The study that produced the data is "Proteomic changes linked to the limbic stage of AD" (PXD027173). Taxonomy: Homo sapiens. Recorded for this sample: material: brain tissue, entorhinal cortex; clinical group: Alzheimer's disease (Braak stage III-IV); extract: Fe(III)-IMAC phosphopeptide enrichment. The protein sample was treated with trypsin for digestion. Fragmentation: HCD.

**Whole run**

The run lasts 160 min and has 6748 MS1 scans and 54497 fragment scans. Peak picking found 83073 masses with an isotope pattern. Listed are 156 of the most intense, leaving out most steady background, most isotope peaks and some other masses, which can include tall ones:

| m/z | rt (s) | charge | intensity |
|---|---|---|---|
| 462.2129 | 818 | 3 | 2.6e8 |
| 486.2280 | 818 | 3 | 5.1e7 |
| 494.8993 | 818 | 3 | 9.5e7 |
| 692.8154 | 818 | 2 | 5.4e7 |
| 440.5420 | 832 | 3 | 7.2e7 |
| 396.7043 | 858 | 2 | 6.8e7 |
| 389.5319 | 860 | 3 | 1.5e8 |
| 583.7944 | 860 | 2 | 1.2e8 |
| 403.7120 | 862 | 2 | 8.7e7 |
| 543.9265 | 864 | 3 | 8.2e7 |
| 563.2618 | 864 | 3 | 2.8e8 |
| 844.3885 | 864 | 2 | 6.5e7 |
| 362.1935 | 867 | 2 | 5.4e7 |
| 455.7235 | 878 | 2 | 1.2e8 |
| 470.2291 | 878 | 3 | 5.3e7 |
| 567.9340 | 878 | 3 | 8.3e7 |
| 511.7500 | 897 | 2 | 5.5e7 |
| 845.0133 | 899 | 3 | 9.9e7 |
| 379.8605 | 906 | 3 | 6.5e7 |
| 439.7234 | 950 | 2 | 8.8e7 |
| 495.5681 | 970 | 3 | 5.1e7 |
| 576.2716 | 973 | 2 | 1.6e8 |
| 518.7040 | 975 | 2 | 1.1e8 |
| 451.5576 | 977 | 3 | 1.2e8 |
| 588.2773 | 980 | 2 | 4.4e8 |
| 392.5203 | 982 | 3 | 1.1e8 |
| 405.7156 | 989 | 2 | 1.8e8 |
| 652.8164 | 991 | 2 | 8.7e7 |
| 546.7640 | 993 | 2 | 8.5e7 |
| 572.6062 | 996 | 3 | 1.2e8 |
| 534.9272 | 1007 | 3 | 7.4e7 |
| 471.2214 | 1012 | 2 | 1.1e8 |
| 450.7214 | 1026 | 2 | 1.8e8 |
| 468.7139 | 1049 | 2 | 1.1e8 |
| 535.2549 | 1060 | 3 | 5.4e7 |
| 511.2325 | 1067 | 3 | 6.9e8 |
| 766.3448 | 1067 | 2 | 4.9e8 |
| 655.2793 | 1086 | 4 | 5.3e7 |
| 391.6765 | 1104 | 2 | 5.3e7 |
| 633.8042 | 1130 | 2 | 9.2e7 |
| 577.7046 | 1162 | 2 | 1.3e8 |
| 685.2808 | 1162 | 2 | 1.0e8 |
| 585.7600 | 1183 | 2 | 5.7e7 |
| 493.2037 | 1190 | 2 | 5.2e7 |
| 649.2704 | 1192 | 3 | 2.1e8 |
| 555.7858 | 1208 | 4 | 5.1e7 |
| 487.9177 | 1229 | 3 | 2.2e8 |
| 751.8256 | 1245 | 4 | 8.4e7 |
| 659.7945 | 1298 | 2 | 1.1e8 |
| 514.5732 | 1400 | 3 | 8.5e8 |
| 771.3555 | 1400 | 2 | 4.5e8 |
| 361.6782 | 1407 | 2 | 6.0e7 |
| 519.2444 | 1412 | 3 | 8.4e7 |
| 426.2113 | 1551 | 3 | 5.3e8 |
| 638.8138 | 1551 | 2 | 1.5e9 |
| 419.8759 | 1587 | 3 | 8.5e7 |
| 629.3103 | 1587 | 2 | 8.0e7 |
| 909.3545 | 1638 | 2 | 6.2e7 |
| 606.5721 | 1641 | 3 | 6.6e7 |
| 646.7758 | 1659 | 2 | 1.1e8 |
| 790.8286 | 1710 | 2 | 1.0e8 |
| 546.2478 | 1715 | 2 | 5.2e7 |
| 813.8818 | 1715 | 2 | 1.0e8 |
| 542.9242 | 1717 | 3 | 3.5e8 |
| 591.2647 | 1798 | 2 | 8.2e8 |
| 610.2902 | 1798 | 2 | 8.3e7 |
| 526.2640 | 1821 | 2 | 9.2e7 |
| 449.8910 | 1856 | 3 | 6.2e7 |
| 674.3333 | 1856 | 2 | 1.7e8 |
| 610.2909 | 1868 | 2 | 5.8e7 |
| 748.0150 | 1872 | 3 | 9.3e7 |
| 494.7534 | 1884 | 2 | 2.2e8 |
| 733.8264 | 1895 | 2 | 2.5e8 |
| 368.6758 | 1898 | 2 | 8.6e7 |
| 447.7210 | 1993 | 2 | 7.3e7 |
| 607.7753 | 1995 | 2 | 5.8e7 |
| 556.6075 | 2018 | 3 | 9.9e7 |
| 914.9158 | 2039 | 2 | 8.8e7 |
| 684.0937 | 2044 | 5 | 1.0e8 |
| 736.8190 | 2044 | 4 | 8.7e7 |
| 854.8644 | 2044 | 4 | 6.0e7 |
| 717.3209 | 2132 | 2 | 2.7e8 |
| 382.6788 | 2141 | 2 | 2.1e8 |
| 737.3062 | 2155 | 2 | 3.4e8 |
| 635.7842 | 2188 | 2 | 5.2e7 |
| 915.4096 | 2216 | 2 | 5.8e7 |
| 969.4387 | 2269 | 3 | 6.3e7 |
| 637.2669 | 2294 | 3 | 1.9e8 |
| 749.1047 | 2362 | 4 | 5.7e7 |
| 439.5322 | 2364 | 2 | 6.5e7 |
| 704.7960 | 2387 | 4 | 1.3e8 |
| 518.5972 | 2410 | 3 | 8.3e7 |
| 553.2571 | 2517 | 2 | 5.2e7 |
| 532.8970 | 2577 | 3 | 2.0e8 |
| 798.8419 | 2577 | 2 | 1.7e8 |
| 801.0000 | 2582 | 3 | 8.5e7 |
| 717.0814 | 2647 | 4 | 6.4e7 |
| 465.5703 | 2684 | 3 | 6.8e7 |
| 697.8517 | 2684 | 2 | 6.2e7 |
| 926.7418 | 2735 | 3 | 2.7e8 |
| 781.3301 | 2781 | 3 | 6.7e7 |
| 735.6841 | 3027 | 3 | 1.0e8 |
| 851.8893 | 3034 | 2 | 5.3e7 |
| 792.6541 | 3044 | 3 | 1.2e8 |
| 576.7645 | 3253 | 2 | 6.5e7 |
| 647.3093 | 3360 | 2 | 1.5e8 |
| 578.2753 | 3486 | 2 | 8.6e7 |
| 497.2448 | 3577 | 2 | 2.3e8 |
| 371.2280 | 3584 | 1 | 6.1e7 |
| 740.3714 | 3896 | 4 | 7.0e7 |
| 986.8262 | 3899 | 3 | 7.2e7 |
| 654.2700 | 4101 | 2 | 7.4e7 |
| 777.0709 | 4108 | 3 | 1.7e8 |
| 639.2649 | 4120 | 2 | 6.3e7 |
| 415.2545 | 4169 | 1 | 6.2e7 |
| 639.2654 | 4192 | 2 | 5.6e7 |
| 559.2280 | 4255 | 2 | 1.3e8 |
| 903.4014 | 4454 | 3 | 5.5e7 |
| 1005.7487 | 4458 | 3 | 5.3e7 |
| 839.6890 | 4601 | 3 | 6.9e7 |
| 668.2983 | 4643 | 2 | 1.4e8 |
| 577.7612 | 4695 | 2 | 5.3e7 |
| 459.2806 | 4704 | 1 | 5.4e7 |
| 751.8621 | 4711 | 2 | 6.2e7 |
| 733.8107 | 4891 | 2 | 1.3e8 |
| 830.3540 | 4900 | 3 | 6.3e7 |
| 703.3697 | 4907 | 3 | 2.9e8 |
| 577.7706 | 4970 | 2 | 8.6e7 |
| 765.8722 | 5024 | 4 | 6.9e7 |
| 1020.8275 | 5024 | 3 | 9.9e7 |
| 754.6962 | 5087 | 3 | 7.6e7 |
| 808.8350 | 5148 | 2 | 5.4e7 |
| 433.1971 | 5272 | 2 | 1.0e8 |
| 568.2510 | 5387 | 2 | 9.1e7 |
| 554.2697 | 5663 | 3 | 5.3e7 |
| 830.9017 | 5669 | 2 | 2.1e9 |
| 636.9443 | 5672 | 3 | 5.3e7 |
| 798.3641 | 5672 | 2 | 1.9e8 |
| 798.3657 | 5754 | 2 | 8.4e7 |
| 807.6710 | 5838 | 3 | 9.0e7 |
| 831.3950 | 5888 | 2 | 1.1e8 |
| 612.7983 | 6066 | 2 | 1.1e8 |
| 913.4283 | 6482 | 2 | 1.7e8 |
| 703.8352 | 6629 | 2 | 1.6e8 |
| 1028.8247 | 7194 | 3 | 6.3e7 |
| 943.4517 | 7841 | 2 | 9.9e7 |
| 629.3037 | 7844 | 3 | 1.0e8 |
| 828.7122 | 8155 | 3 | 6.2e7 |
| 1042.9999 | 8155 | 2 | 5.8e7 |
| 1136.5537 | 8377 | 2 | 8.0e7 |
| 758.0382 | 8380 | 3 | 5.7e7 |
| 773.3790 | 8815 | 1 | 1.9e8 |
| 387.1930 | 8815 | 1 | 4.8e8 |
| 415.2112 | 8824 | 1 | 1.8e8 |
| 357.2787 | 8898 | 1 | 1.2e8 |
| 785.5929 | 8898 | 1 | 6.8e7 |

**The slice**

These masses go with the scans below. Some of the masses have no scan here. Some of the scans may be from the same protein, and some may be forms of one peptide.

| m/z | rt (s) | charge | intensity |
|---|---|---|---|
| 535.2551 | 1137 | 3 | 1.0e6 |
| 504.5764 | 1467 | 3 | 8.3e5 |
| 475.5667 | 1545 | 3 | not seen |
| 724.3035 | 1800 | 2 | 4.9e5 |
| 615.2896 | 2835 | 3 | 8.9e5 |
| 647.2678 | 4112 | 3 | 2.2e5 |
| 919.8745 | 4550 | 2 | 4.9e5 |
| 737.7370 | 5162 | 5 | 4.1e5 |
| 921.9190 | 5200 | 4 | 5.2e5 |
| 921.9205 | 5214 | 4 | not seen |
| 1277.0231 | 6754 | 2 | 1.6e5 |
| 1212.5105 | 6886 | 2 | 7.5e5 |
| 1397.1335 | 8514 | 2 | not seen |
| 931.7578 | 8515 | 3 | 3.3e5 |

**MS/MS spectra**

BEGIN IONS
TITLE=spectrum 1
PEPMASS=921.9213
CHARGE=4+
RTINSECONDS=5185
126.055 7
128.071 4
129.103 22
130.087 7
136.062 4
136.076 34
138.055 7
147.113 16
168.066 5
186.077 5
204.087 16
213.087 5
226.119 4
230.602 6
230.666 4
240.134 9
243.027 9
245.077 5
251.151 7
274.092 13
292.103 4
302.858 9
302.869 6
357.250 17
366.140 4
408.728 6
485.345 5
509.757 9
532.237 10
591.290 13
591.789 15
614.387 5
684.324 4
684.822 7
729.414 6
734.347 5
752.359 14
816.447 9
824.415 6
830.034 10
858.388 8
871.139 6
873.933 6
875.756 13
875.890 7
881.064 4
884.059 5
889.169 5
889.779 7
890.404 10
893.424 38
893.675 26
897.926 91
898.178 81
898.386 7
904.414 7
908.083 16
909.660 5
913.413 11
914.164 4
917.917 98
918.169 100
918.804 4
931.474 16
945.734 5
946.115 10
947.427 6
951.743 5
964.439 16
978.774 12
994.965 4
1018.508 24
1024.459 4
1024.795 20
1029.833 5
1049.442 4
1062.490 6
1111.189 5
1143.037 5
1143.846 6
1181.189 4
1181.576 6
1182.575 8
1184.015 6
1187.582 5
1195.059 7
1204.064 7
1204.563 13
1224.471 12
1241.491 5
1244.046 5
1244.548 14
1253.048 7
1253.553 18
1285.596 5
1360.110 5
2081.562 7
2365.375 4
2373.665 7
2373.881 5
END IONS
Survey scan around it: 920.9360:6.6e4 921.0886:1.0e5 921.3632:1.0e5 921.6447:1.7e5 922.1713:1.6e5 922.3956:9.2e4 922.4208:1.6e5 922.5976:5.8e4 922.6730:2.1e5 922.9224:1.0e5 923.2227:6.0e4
Explained peaks: 147.113 is y(1)+, 357.250 is y(3)+, 485.345 is y(4)+, 614.387 is y(5)+, 729.414 is y(6)+, 816.447 is y(7)+, 408.728 is y(7)++, 931.474 is y(8)+, 1018.508 is y(9)+, 509.757 is y(9)++, 1181.576 is y(10)+, 591.290 is y(10)++, 684.324 is y(12)++, 752.359 is b(6)+, 964.439 is b(8)+, 129.103 is y(1)-H2O+, 130.087 is y(1)-NH3+, 240.134 is b(2)-H2O+, 734.347 is b(6)-H2O+, 904.414 is b(15)-H2O++, 1244.046 is b(21)-NH3++, 136.076 is Y immonium, 591.789 is y(10)++ isotope, 1182.575 is y(10)+ isotope
Leading candidate: EKEDLHPDPEIQS(+79.97)VKDETFGEYSDSDEKPLK
Posterior probability: 0.70
Could also be: EKEDLHPDPEIQSVKDET(+79.97)FGEYSDSDEKPLK, probability 0.20
The site of the modification is ambiguous.

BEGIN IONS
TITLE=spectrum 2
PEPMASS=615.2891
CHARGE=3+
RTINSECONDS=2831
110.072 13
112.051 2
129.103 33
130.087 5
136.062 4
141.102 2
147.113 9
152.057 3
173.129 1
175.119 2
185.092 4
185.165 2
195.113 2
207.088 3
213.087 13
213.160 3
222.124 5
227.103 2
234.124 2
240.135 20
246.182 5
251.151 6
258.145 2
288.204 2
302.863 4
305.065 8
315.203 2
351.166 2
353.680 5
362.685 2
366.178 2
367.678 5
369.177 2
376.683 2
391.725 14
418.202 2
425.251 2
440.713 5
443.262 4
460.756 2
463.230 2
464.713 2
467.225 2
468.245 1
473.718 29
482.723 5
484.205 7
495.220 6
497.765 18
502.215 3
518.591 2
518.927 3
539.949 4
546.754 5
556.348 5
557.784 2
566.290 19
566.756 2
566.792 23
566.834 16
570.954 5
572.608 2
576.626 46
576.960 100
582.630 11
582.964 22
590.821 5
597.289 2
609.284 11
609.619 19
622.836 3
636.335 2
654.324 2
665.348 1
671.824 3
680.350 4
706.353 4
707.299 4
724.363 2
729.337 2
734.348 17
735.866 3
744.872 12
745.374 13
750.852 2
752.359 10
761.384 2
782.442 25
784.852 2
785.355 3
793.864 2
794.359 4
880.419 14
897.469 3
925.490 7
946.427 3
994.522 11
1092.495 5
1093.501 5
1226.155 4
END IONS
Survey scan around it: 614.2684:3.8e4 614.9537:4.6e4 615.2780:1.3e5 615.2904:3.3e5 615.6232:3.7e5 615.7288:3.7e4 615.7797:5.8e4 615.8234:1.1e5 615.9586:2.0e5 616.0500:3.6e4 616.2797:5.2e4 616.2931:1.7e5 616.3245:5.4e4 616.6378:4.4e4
Explained peaks: 147.113 is y(1)+, 246.182 is y(2)+, 654.324 is y(5)+, 880.419 is y(7)+, 440.713 is y(7)++, 1092.495 is y(9)+, 546.754 is y(9)++, 671.824 is y(11)++, 729.337 is y(12)++, 793.864 is y(13)++, 258.145 is b(2)+, 502.215 is b(4)+, 752.359 is b(6)+, 376.683 is b(6)++, 482.723 is b(8)++, 129.103 is y(1)-H2O+, 130.087 is y(1)-NH3+, 315.203 is y(3)-H3PO4+, 443.262 is y(4)-H3PO4+, 556.348 is y(5)-H3PO4+, 782.442 is y(7)-H3PO4+, 391.725 is y(7)-H3PO4++, 897.469 is y(8)-H3PO4+, 994.522 is y(9)-H3PO4+, 497.765 is y(9)-H3PO4++, 566.290 is y(10)-H3PO4++, 622.836 is y(11)-H3PO4++, 680.350 is y(12)-H3PO4++, 744.872 is y(13)-H3PO4++, 784.852 is y(13)-H2O++, 240.135 is b(2)-H2O+, 369.177 is b(3)-H2O+, 185.092 is b(3)-H2O++, 484.205 is b(4)-H2O+, 597.289 is b(5)-H2O+, 734.348 is b(6)-H2O+, 367.678 is b(6)-H2O++, 946.427 is b(8)-H2O+, 473.718 is b(8)-H2O++, 750.852 is b(13)-H3PO4++, 724.363 is a(6)+, 582.630 is prec-H3PO4+++, 609.284 is prec-H2O+++, 609.619 is prec-NH3+++, 213.087 is internal PD, 227.103 is internal PE, 251.151 is internal LH, 366.178 is internal DLH, 463.230 is internal DLHP, 468.245 is internal PEIQ, 495.220 is internal EDLH, 110.072 is H immonium, 566.792 is y(10)-H3PO4++ isotope, 582.964 is prec-H3PO4+++ isotope, 745.374 is y(13)-H3PO4++ isotope, 785.355 is y(13)-H2O++ isotope, 1093.501 is y(9)+ isotope
Leading candidate: EKEDLHPDPEIQS(+79.97)VK
Posterior probability: 0.99

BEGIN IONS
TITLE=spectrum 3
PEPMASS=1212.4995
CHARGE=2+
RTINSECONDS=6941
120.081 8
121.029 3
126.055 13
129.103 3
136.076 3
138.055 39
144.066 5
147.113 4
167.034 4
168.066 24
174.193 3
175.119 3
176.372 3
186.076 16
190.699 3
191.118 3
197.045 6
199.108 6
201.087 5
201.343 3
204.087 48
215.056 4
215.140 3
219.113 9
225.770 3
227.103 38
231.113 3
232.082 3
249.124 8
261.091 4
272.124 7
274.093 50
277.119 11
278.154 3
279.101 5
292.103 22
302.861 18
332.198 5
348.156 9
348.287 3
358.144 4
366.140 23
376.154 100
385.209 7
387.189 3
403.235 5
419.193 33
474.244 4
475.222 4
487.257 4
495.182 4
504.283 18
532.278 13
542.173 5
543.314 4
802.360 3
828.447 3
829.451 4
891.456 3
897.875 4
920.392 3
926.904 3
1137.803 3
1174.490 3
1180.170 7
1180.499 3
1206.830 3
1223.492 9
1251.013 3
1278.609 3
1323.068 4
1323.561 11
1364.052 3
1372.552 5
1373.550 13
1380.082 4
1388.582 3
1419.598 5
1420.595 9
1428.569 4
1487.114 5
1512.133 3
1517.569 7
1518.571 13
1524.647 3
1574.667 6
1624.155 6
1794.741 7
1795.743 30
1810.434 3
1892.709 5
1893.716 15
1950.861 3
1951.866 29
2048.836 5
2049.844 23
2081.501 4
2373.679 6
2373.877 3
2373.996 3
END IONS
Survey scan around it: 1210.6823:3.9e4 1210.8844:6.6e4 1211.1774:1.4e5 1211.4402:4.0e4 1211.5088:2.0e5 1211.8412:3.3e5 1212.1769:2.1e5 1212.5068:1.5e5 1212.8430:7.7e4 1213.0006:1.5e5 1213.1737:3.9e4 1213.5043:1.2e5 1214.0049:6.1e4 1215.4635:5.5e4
Explained peaks: 279.101 is y(2)+, 376.154 is y(3)+, 475.222 is y(4)+, 1892.709 is y(16)+, 219.113 is b(2)+, 348.156 is b(3)+, 419.193 is b(4)+, 532.278 is b(5)+, 2048.836 is b(18)+, 261.091 is y(2)-H2O+, 358.144 is y(3)-H2O+, 802.360 is y(7)-NH3+, 1794.741 is y(16)-H3PO4+, 897.875 is y(16)-H3PO4++, 1950.861 is b(18)-H3PO4+, 191.118 is a(2)+, 504.283 is a(5)+, 272.124 is internal AEA, 385.209 is internal AEAL, 120.081 is F immonium, 136.076 is Y immonium
Leading candidate: FAEALPSDEEGES(+79.97)YSKEVPEM
Posterior probability: 0.45
Could also be: FAEALPSDEEGESYS(+79.97)KEVPEM, probability 0.40
The site of the modification is ambiguous.

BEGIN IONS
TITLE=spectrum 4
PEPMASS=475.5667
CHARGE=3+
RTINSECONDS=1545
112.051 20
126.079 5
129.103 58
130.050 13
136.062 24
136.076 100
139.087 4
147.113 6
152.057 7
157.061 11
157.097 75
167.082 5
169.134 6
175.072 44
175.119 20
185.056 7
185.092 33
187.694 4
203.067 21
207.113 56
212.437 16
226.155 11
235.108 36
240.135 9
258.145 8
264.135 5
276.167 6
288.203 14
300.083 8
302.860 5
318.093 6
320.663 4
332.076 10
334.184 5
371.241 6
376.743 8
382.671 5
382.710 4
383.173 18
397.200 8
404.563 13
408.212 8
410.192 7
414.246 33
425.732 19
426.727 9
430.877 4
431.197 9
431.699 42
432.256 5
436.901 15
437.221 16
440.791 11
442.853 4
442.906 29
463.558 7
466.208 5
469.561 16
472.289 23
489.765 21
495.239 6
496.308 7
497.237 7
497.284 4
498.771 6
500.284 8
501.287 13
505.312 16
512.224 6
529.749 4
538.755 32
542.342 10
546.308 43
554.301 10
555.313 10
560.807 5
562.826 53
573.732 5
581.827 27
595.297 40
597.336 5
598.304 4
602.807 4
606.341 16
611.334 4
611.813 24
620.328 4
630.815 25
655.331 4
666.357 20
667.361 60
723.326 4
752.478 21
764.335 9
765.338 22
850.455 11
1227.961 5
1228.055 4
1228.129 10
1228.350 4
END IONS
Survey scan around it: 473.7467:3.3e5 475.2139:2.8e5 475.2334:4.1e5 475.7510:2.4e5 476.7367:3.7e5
Explained peaks: 175.119 is y(1)+, 288.203 is y(2)+, 512.224 is y(4)+, 320.663 is y(5)++, 850.455 is y(7)+, 425.732 is y(7)++, 554.301 is y(9)++, 611.813 is y(10)++, 408.212 is y(10)+++, 655.331 is y(11)++, 437.221 is y(11)+++, 203.067 is b(2)+, 318.093 is b(3)+, 414.246 is y(4)-H3PO4+, 542.342 is y(5)-H3PO4+, 752.478 is y(7)-H3PO4+, 376.743 is y(7)-H3PO4++, 440.791 is y(8)-H3PO4++, 505.312 is y(9)-H3PO4++, 562.826 is y(10)-H3PO4++, 602.807 is y(10)-H2O++, 606.341 is y(11)-H3PO4++, 185.056 is b(2)-H2O+, 300.083 is b(3)-H2O+, 175.072 is a(2)+, 442.906 is prec-H3PO4+++, 469.561 is prec-H2O+++, 466.208 is internal LKGS(+79.97)
Leading candidate: DSDEKPLKGS(+79.97)LR
Posterior probability: 0.99

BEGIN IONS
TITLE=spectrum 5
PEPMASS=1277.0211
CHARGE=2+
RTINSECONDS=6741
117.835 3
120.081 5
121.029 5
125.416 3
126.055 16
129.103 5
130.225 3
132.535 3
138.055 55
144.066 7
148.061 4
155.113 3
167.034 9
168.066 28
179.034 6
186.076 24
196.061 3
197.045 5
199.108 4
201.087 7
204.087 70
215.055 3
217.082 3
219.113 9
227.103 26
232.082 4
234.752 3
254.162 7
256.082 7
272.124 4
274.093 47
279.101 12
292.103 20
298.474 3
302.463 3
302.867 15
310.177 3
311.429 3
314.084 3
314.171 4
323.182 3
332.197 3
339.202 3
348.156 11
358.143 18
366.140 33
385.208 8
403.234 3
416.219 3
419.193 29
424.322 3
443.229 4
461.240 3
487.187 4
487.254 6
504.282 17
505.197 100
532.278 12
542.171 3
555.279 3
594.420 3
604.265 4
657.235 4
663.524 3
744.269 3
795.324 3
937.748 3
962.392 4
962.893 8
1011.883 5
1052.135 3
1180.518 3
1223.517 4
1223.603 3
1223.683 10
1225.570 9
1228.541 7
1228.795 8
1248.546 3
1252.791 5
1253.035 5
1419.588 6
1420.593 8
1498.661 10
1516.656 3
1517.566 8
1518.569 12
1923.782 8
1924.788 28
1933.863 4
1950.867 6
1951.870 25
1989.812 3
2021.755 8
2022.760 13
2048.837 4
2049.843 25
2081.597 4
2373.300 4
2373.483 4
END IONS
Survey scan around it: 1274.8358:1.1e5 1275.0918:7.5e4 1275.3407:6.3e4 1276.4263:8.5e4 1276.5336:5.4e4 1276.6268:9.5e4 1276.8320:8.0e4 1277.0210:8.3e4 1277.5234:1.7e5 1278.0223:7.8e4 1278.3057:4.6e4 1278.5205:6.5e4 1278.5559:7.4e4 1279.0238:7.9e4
Explained peaks: 148.061 is y(1)+, 279.101 is y(2)+, 505.197 is y(4)+, 604.265 is y(5)+, 2021.755 is y(17)+, 219.113 is b(2)+, 348.156 is b(3)+, 419.193 is b(4)+, 532.278 is b(5)+, 2048.837 is b(18)+, 487.187 is y(4)-H2O+, 1180.518 is y(10)-H3PO4+, 1923.782 is y(17)-H3PO4+, 962.392 is y(17)-H3PO4++, 1950.867 is b(18)-H3PO4+, 504.282 is a(5)+, 272.124 is internal AEA, 314.171 is internal EAL, 358.143 is internal PEM, 385.208 is internal AEAL, 120.081 is F immonium, 962.893 is y(17)-H3PO4++ isotope, 2022.760 is y(17)+ isotope
Leading candidate: FAEALPSDEEGESYS(+79.97)KEVPEME
Posterior probability: 0.60
Could also be: FAEALPSDEEGES(+79.97)YSKEVPEME, probability 0.30
The site of the modification is ambiguous.

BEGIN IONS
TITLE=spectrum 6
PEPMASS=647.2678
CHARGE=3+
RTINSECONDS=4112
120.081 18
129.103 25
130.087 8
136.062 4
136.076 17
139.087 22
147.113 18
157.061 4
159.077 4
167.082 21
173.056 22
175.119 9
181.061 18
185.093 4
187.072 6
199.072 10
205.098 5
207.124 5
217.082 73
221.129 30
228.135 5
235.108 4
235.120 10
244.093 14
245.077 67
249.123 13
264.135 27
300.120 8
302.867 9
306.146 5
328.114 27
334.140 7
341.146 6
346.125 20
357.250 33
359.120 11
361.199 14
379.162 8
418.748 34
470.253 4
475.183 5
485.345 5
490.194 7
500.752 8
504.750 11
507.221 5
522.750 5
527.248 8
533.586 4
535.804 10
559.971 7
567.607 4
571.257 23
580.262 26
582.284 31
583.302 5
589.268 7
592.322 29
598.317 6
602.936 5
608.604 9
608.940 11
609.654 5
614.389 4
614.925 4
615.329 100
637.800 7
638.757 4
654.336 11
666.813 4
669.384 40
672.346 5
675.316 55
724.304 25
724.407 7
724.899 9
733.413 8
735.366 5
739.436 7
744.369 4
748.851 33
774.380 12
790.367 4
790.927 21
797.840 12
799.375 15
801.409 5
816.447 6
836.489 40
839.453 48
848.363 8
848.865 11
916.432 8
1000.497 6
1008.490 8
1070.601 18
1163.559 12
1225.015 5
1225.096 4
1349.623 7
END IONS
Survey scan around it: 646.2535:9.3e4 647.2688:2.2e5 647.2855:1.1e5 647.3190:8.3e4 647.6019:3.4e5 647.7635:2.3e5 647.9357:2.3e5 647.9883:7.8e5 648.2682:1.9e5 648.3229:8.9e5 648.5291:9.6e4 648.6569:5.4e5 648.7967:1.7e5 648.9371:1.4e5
Explained peaks: 147.113 is y(1)+, 357.250 is y(3)+, 485.345 is y(4)+, 614.389 is y(5)+, 816.447 is y(7)+, 724.304 is y(12)++, 797.840 is y(13)++, 848.363 is y(14)++, 245.077 is b(2)+, 346.125 is b(3)+, 129.103 is y(1)-H2O+, 130.087 is y(1)-NH3+, 1000.497 is y(9)-H3PO4+, 500.752 is y(9)-H3PO4++, 1163.559 is y(10)-H3PO4+, 582.284 is y(10)-H3PO4++, 1349.623 is y(12)-H3PO4+, 675.316 is y(12)-H3PO4++, 748.851 is y(13)-H3PO4++, 799.375 is y(14)-H3PO4++, 328.114 is b(3)-H2O+, 475.183 is b(4)-H2O+, 217.082 is a(2)+, 306.146 is internal TFG, 334.140 is internal FGE, 120.081 is F immonium, 136.076 is Y immonium, 848.865 is y(14)++ isotope
Leading candidate: DETFGEYS(+79.97)DSDEKPLK
Posterior probability: 0.98

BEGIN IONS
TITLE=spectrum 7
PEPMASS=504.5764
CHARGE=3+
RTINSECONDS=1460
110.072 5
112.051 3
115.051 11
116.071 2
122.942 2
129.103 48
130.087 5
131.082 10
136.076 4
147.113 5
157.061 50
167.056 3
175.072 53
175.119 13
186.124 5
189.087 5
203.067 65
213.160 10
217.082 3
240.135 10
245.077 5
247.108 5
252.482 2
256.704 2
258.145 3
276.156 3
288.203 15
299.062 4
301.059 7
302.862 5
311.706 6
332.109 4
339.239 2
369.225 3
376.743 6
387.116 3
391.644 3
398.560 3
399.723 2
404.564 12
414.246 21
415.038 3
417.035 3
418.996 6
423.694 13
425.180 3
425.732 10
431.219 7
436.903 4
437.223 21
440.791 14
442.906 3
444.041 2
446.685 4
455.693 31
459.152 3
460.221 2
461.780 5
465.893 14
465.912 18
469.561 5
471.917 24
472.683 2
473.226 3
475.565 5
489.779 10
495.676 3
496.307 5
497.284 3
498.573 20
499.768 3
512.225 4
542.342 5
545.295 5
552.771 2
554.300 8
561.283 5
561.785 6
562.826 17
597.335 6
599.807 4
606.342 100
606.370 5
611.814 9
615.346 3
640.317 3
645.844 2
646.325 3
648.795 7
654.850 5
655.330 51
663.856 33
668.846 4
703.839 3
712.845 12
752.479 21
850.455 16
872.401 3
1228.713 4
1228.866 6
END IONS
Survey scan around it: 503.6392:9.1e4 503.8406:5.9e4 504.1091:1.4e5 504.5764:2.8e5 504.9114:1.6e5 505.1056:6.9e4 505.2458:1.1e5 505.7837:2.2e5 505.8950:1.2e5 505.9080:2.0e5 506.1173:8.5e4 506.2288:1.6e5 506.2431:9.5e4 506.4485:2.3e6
Relative to scan 4, the neutral mass is about 87.03 Da heavier. Recurring here: scan 4's y(2)+, y(4)+, y(7)+, y(7)++, y(9)++, y(10)++, y(11)++ and y(11)+++.
Explained peaks: 175.119 is y(1)+, 288.203 is y(2)+, 512.225 is y(4)+, 640.317 is y(5)+, 850.455 is y(7)+, 425.732 is y(7)++, 489.779 is y(8)++, 554.300 is y(9)++, 611.814 is y(10)++, 655.330 is y(11)++, 437.223 is y(11)+++, 712.845 is y(12)++, 475.565 is y(12)+++, 203.067 is b(2)+, 872.401 is b(8)+, 414.246 is y(4)-H3PO4+, 542.342 is y(5)-H3PO4+, 752.479 is y(7)-H3PO4+, 376.743 is y(7)-H3PO4++, 440.791 is y(8)-H3PO4++, 545.295 is y(9)-H2O++, 562.826 is y(10)-H3PO4++, 606.342 is y(11)-H3PO4++, 646.325 is y(11)-H2O++, 663.856 is y(12)-H3PO4++, 703.839 is y(12)-H2O++, 387.116 is b(4)-H2O+, 175.072 is a(2)+, 471.917 is prec-H3PO4+++, 498.573 is prec-H2O+++, 186.124 is internal KG, 217.082 is internal DE-CO, 240.135 is internal EK-H2O, 245.077 is internal DE, 258.145 is internal EK, 332.109 is internal SDE, 339.239 is internal KPL
Leading candidate: SDSDEKPLKGS(+79.97)LR
Posterior probability: 0.99

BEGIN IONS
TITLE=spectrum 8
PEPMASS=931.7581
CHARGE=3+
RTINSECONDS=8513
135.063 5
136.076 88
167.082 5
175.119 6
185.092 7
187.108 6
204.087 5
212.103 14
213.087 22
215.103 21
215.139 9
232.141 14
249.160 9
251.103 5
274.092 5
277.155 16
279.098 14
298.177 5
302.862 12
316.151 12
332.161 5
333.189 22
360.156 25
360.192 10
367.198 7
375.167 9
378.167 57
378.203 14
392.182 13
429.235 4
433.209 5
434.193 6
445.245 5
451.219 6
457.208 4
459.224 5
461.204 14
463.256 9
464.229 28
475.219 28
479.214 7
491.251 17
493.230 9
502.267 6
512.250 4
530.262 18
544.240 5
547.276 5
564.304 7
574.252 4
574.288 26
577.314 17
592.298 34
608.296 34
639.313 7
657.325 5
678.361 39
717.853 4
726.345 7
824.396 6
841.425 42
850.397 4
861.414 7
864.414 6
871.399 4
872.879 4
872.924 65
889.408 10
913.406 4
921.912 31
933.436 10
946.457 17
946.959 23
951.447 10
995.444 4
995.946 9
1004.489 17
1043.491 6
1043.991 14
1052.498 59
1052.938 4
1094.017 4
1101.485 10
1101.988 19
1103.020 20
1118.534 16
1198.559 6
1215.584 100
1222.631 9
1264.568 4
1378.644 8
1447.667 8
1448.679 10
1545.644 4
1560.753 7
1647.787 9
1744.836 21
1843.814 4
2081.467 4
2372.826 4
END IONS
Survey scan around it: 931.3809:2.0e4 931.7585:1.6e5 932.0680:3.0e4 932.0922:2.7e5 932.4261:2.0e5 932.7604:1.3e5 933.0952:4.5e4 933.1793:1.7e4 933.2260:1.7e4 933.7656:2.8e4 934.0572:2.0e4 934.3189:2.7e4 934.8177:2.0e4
Explained peaks: 175.119 is y(1)+, 232.141 is y(2)+, 333.189 is y(3)+, 464.229 is y(4)+, 577.314 is y(5)+, 678.361 is y(6)+, 841.425 is y(7)+, 1004.489 is y(8)+, 1118.534 is y(9)+, 1215.584 is y(10)+, 608.296 is y(10)++, 1378.644 is y(11)+, 1545.644 is y(12)+, 921.912 is y(15)++, 995.444 is y(16)++, 1101.485 is y(18)++, 215.103 is b(2)+, 378.167 is b(3)+, 491.251 is b(4)+, 592.298 is b(5)+, 951.447 is b(8)+, 824.396 is y(7)-NH3+, 1198.559 is y(10)-NH3+, 1447.667 is y(12)-H3PO4+, 1560.753 is y(13)-H3PO4+, 1647.787 is y(14)-H3PO4+, 1744.836 is y(15)-H3PO4+, 872.924 is y(15)-H3PO4++, 913.406 is y(15)-NH3++, 946.457 is y(16)-H3PO4++, 1052.498 is y(18)-H3PO4++, 1103.020 is y(19)-H3PO4++, 360.156 is b(3)-H2O+, 574.288 is b(5)-H2O+, 933.436 is b(8)-H2O+, 187.108 is a(2)+, 463.256 is a(4)+, 564.304 is a(5)+, 167.082 is internal PS-H2O, 185.092 is internal PS, 212.103 is internal PN, 213.087 is internal PD, 215.139 is internal LT, 249.160 is internal YL-CO, 251.103 is internal DY-CO, 277.155 is internal YL, 279.098 is internal DY, 298.177 is internal PSL, 332.161 is internal FPS, 360.192 is internal YLT-H2O, 375.167 is internal YPN, 378.203 is internal YLT, 392.182 is internal DYL, 445.245 is internal FPSL, 457.208 is internal PDFP, 461.204 is internal TPDF, 493.230 is internal DYLT, 544.240 is internal PDFPS, 657.325 is internal PDFPSL, 136.076 is Y immonium, 946.959 is y(16)-H3PO4++ isotope, 1101.988 is y(18)++ isotope, 1448.679 is y(12)-H3PO4+ isotope
Leading candidate: VDYLTPDFPSLS(+79.97)YPNYYTLMTGR
Posterior probability: 0.95

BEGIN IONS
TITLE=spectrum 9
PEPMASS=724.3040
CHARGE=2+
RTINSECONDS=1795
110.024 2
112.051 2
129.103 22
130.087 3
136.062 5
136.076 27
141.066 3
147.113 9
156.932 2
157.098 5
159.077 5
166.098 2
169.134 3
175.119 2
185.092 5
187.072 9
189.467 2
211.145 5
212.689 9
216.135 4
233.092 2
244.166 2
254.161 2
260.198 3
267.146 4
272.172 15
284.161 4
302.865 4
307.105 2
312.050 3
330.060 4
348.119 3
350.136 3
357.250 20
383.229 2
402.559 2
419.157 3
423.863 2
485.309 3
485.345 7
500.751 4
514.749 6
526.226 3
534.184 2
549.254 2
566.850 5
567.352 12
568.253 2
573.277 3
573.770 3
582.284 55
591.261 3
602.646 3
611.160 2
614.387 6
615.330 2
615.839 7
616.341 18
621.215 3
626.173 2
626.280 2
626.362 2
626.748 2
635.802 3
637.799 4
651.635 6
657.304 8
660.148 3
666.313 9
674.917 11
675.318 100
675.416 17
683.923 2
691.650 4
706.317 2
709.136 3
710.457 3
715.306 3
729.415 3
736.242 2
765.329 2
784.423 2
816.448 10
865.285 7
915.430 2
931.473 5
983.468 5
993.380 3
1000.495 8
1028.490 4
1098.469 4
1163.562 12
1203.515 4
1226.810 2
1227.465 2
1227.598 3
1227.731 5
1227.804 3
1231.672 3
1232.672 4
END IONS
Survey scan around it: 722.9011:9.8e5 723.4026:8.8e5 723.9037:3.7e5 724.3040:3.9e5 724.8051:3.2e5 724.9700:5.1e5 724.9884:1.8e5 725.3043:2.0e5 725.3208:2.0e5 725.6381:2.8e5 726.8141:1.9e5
Against scan 6, this peptide measures about 492.19 Da lighter. The peaks in common include scan 6's y(1)+, y(3)+, y(4)+, y(5)+ and y(7)+.
Explained peaks: 147.113 is y(1)+, 260.198 is y(2)+, 357.250 is y(3)+, 485.345 is y(4)+, 614.387 is y(5)+, 729.415 is y(6)+, 816.448 is y(7)+, 931.473 is y(8)+, 1098.469 is y(9)+, 187.072 is b(2)+, 350.136 is b(3)+, 129.103 is y(1)-H2O+, 130.087 is y(1)-NH3+, 1000.495 is y(9)-H3PO4+, 500.751 is y(9)-H3PO4++, 1163.562 is y(10)-H3PO4+, 582.284 is y(10)-H3PO4++, 419.157 is b(4)-H3PO4+, 534.184 is b(5)-H3PO4+, 621.215 is b(6)-H3PO4+, 736.242 is b(7)-H3PO4+, 865.285 is b(8)-H3PO4+, 993.380 is b(9)-H3PO4+, 1203.515 is b(11)-H3PO4+, 159.077 is a(2)+, 675.318 is prec-H3PO4++, 715.306 is prec-H2O++, 211.145 is internal PL, 136.076 is Y immonium
Leading candidate: GEYS(+79.97)DSDEKPLK
Posterior probability: 0.99

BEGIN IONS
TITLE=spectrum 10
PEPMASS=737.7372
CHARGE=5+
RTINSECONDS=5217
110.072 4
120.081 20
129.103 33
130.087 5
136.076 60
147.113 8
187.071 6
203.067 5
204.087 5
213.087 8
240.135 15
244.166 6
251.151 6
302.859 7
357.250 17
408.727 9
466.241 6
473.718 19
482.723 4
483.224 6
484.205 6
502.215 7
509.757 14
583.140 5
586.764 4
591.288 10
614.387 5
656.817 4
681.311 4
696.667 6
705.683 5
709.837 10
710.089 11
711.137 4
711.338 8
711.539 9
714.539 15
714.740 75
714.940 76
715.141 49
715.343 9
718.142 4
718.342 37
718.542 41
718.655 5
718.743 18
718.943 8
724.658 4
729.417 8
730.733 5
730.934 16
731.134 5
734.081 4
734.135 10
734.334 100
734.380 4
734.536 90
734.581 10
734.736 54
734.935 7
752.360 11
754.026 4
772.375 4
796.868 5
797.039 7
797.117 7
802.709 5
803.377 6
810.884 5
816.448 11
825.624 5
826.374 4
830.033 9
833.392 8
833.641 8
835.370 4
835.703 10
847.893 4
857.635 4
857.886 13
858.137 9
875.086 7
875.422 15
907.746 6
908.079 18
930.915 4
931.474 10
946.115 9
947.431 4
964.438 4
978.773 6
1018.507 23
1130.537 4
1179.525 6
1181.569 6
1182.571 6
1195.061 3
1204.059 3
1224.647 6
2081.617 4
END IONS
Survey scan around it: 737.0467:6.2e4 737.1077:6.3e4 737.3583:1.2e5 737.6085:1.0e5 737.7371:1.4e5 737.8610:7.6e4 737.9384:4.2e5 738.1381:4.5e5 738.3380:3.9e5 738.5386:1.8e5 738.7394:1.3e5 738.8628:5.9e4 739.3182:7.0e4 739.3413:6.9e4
Against scan 6, this peptide measures about 1744.87 Da heavier. The peaks in common include scan 6's y(1)+, y(3)+, y(5)+ and y(7)+.
Explained peaks: 147.113 is y(1)+, 357.250 is y(3)+, 614.387 is y(5)+, 729.417 is y(6)+, 816.448 is y(7)+, 408.727 is y(7)++, 931.474 is y(8)+, 466.241 is y(8)++, 1018.507 is y(9)+, 509.757 is y(9)++, 1181.569 is y(10)+, 591.288 is y(10)++, 907.746 is y(23)+++, 502.215 is b(4)+, 752.360 is b(6)+, 964.438 is b(8)+, 482.723 is b(8)++, 835.370 is b(21)+++, 129.103 is y(1)-H2O+, 130.087 is y(1)-NH3+, 240.135 is b(2)-H2O+, 484.205 is b(4)-H2O+, 473.718 is b(8)-H2O++, 586.764 is b(10)-H2O++, 718.142 is prec-H3PO4^5, 734.135 is prec-H2O^5, 734.334 is prec-NH3^5, 110.072 is H immonium, 120.081 is F immonium, 136.076 is Y immonium, 734.536 is prec-NH3^5 isotope, 734.736 is prec-NH3^5 2nd isotope, 734.935 is prec-NH3^5 3rd isotope, 835.703 is b(21)+++ isotope, 908.079 is y(23)+++ isotope, 1182.571 is y(10)+ isotope
Leading candidate: EKEDLHPDPEIQS(+79.97)VKDETFGEYSDSDEKPLK
Posterior probability: 0.70
Could also be: EKEDLHPDPEIQSVKDET(+79.97)FGEYSDSDEKPLK, probability 0.20
The site of the modification is ambiguous.

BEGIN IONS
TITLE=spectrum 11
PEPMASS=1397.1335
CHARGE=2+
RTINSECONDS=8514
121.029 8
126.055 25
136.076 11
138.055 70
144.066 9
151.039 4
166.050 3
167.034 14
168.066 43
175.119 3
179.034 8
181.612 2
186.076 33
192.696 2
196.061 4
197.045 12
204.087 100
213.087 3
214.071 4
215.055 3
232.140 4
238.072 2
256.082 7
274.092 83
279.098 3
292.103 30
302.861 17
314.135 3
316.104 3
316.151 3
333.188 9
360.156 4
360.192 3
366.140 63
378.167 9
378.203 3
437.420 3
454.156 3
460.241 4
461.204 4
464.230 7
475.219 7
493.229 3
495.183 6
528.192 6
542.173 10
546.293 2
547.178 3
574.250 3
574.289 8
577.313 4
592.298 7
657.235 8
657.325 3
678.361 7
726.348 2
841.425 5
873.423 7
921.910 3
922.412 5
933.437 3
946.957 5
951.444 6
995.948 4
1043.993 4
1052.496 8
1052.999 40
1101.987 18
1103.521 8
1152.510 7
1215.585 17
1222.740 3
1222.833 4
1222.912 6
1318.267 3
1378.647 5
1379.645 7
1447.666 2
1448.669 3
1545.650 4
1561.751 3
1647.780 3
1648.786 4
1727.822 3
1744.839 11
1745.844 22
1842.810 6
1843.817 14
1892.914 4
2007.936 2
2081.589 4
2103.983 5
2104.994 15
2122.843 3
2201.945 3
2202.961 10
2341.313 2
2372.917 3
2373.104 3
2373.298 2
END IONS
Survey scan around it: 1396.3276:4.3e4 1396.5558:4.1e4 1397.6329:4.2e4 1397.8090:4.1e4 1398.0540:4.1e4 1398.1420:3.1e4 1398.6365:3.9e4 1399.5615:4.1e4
The same neutral mass as scan 8, at another charge and at about the same time. Shared peaks include scan 8's y(4)+, y(5)+, y(6)+, y(7)+, y(10)+, y(11)+, y(12)+ and y(15)++.
Explained peaks: 175.119 is y(1)+, 232.140 is y(2)+, 333.188 is y(3)+, 464.230 is y(4)+, 577.313 is y(5)+, 678.361 is y(6)+, 841.425 is y(7)+, 1215.585 is y(10)+, 1378.647 is y(11)+, 1545.650 is y(12)+, 1842.810 is y(15)+, 921.910 is y(15)++, 2201.945 is y(18)+, 378.167 is b(3)+, 592.298 is b(5)+, 951.444 is b(8)+, 1447.666 is y(12)-H3PO4+, 1647.780 is y(14)-H3PO4+, 1744.839 is y(15)-H3PO4+, 2103.983 is y(18)-H3PO4+, 1052.496 is y(18)-H3PO4++, 360.156 is b(3)-H2O+, 574.289 is b(5)-H2O+, 933.437 is b(8)-H2O+, 136.076 is Y immonium, 922.412 is y(15)++ isotope, 1379.645 is y(11)+ isotope, 1448.669 is y(12)-H3PO4+ isotope, 1648.786 is y(14)-H3PO4+ isotope, 1745.844 is y(15)-H3PO4+ isotope
Leading candidate: VDYLTPDFPSLS(+79.97)YPNYYTLMTGR
Posterior probability: 0.95
Could also be: VDYLTPDFPS(+79.97)LSYPNYYTLMTGR, probability 0.05
The site of the modification is ambiguous.

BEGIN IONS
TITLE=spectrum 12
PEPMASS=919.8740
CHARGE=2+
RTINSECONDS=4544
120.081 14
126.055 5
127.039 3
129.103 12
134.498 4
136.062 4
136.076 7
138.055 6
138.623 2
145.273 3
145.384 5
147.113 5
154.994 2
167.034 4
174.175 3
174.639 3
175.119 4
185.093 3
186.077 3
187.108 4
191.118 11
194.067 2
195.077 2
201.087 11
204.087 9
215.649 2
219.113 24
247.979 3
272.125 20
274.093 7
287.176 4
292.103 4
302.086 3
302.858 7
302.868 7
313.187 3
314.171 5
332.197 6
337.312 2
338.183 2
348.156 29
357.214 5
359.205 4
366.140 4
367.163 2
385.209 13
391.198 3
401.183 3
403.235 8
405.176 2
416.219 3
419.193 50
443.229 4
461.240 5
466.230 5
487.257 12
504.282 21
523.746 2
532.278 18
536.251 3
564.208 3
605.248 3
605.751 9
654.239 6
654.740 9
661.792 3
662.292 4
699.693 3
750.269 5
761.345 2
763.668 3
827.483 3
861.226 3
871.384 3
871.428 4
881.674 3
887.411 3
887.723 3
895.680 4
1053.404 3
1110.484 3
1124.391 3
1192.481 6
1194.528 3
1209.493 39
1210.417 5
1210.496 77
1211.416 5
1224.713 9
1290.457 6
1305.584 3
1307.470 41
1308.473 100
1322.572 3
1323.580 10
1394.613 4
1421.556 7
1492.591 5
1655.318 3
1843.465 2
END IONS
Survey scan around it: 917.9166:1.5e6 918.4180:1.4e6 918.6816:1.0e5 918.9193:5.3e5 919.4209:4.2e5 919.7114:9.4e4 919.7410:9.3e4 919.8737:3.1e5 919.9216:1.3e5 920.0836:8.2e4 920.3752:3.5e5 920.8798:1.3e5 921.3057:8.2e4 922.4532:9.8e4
Explained peaks: 147.113 is y(1)+, 564.208 is y(4)+, 750.269 is y(6)+, 1210.417 is y(10)+, 1307.470 is y(11)+, 654.239 is y(11)++, 219.113 is b(2)+, 348.156 is b(3)+, 419.193 is b(4)+, 532.278 is b(5)+, 129.103 is y(1)-H2O+, 466.230 is y(4)-H3PO4+, 1209.493 is y(11)-H3PO4+, 605.248 is y(11)-H3PO4++, 1322.572 is y(12)-H3PO4+, 661.792 is y(12)-H3PO4++, 401.183 is b(4)-H2O+, 191.118 is a(2)+, 391.198 is a(4)+, 504.282 is a(5)+, 272.125 is internal AEA, 314.171 is internal EAL, 385.209 is internal AEAL, 120.081 is F immonium, 136.076 is Y immonium, 654.740 is y(11)++ isotope, 662.292 is y(12)-H3PO4++ isotope, 1211.416 is y(10)+ isotope
Leading candidate: FAEALPSDEEGESYS(+79.97)K
Posterior probability: 0.50
Could also be: FAEALPSDEEGES(+79.97)YSK, probability 0.45
The site of the modification is ambiguous.

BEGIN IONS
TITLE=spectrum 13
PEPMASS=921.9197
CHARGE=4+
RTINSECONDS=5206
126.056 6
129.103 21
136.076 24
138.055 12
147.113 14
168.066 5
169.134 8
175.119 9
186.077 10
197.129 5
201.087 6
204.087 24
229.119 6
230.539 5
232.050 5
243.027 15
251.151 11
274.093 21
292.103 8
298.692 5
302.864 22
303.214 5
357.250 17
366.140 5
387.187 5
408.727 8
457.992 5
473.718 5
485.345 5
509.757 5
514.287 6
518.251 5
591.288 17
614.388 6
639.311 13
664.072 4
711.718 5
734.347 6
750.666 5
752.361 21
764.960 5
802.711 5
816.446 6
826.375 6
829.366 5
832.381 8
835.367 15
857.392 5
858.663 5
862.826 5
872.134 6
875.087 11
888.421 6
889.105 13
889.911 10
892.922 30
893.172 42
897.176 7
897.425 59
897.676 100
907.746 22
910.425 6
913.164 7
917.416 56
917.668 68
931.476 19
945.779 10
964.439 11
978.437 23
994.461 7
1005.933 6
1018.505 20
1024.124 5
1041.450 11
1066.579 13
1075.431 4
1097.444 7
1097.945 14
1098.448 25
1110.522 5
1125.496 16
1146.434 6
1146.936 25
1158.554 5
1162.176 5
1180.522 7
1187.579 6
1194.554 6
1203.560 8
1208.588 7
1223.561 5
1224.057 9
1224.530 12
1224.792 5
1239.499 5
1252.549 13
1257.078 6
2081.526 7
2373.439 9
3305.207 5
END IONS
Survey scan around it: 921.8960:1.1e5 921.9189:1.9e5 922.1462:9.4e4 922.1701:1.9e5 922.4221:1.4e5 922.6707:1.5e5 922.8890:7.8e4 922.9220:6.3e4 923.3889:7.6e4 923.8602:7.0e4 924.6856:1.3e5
Compared with scan 6, the neutral mass is about 1744.87 Da heavier. Recurring here: scan 6's y(1)+, y(3)+, y(4)+, y(5)+ and y(7)+.
Explained peaks: 147.113 is y(1)+, 357.250 is y(3)+, 485.345 is y(4)+, 614.388 is y(5)+, 816.446 is y(7)+, 408.727 is y(7)++, 931.476 is y(8)+, 1018.505 is y(9)+, 509.757 is y(9)++, 591.288 is y(10)++, 994.461 is y(17)++, 832.381 is y(21)+++, 907.746 is y(23)+++, 978.437 is y(25)+++, 1024.124 is y(26)+++, 387.187 is b(3)+, 752.361 is b(6)+, 964.439 is b(8)+, 1252.549 is b(21)++, 835.367 is b(21)+++, 129.103 is y(1)-H2O+, 298.692 is y(5)-H2O++, 734.347 is b(6)-H2O+, 473.718 is b(8)-H2O++, 1110.522 is b(19)-H3PO4++, 1203.560 is b(21)-H3PO4++, 897.425 is prec-H3PO4++++, 917.416 is prec-H2O++++, 917.668 is prec-NH3++++, 136.076 is Y immonium, 897.676 is prec-H3PO4++++ isotope
Leading candidate: EKEDLHPDPEIQS(+79.97)VKDETFGEYSDSDEKPLK
Posterior probability: 0.95

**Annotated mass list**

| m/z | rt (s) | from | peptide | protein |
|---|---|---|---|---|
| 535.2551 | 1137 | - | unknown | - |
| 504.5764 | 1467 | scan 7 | SDSDEKPLKGS(+79.97)LR | CHL1 |
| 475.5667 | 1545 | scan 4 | DSDEKPLKGS(+79.97)LR | CHL1 |
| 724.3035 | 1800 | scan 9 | GEYS(+79.97)DSDEKPLK | CHL1 |
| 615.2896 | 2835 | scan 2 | EKEDLHPDPEIQS(+79.97)VK | CHL1 |
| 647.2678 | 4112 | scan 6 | DETFGEYS(+79.97)DSDEKPLK | CHL1 |
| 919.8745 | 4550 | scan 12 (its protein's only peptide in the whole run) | FAEALPSDEEGESYS(+79.97)K (site uncertain) | PENK (rests on one peptide) |
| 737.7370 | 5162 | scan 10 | EKEDLHPDPEIQS(+79.97)VKDETFGEYSDSDEKPLK (site uncertain) | CHL1 |
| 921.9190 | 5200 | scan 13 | EKEDLHPDPEIQS(+79.97)VKDETFGEYSDSDEKPLK | CHL1 |
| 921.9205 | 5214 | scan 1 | EKEDLHPDPEIQS(+79.97)VKDETFGEYSDSDEKPLK (site uncertain) | CHL1 |
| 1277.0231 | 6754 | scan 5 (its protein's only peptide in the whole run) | FAEALPSDEEGESYS(+79.97)KEVPEME (site uncertain) | PENK (rests on one peptide) |
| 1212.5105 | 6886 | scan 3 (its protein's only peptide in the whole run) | FAEALPSDEEGES(+79.97)YSKEVPEM (site uncertain) | PENK (rests on one peptide) |
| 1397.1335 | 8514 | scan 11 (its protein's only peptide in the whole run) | VDYLTPDFPSLS(+79.97)YPNYYTLMTGR (site uncertain) | ENPP6 (rests on one peptide) |
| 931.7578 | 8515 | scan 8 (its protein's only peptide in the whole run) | VDYLTPDFPSLS(+79.97)YPNYYTLMTGR | ENPP6 (rests on one peptide) |

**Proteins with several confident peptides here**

- Scans 1, 2, 4, 6, 7, 9, 10 and 13: 6 peptides of Neural cell adhesion molecule L1-like protein (CHL1, O00533). These scans cover residues 1115-1149 of its 1208 residues.
- Scans 3, 5 and 12: 3 peptides of Proenkephalin-A (PENK, P01210). These scans cover residues 237-258 of its 267 residues.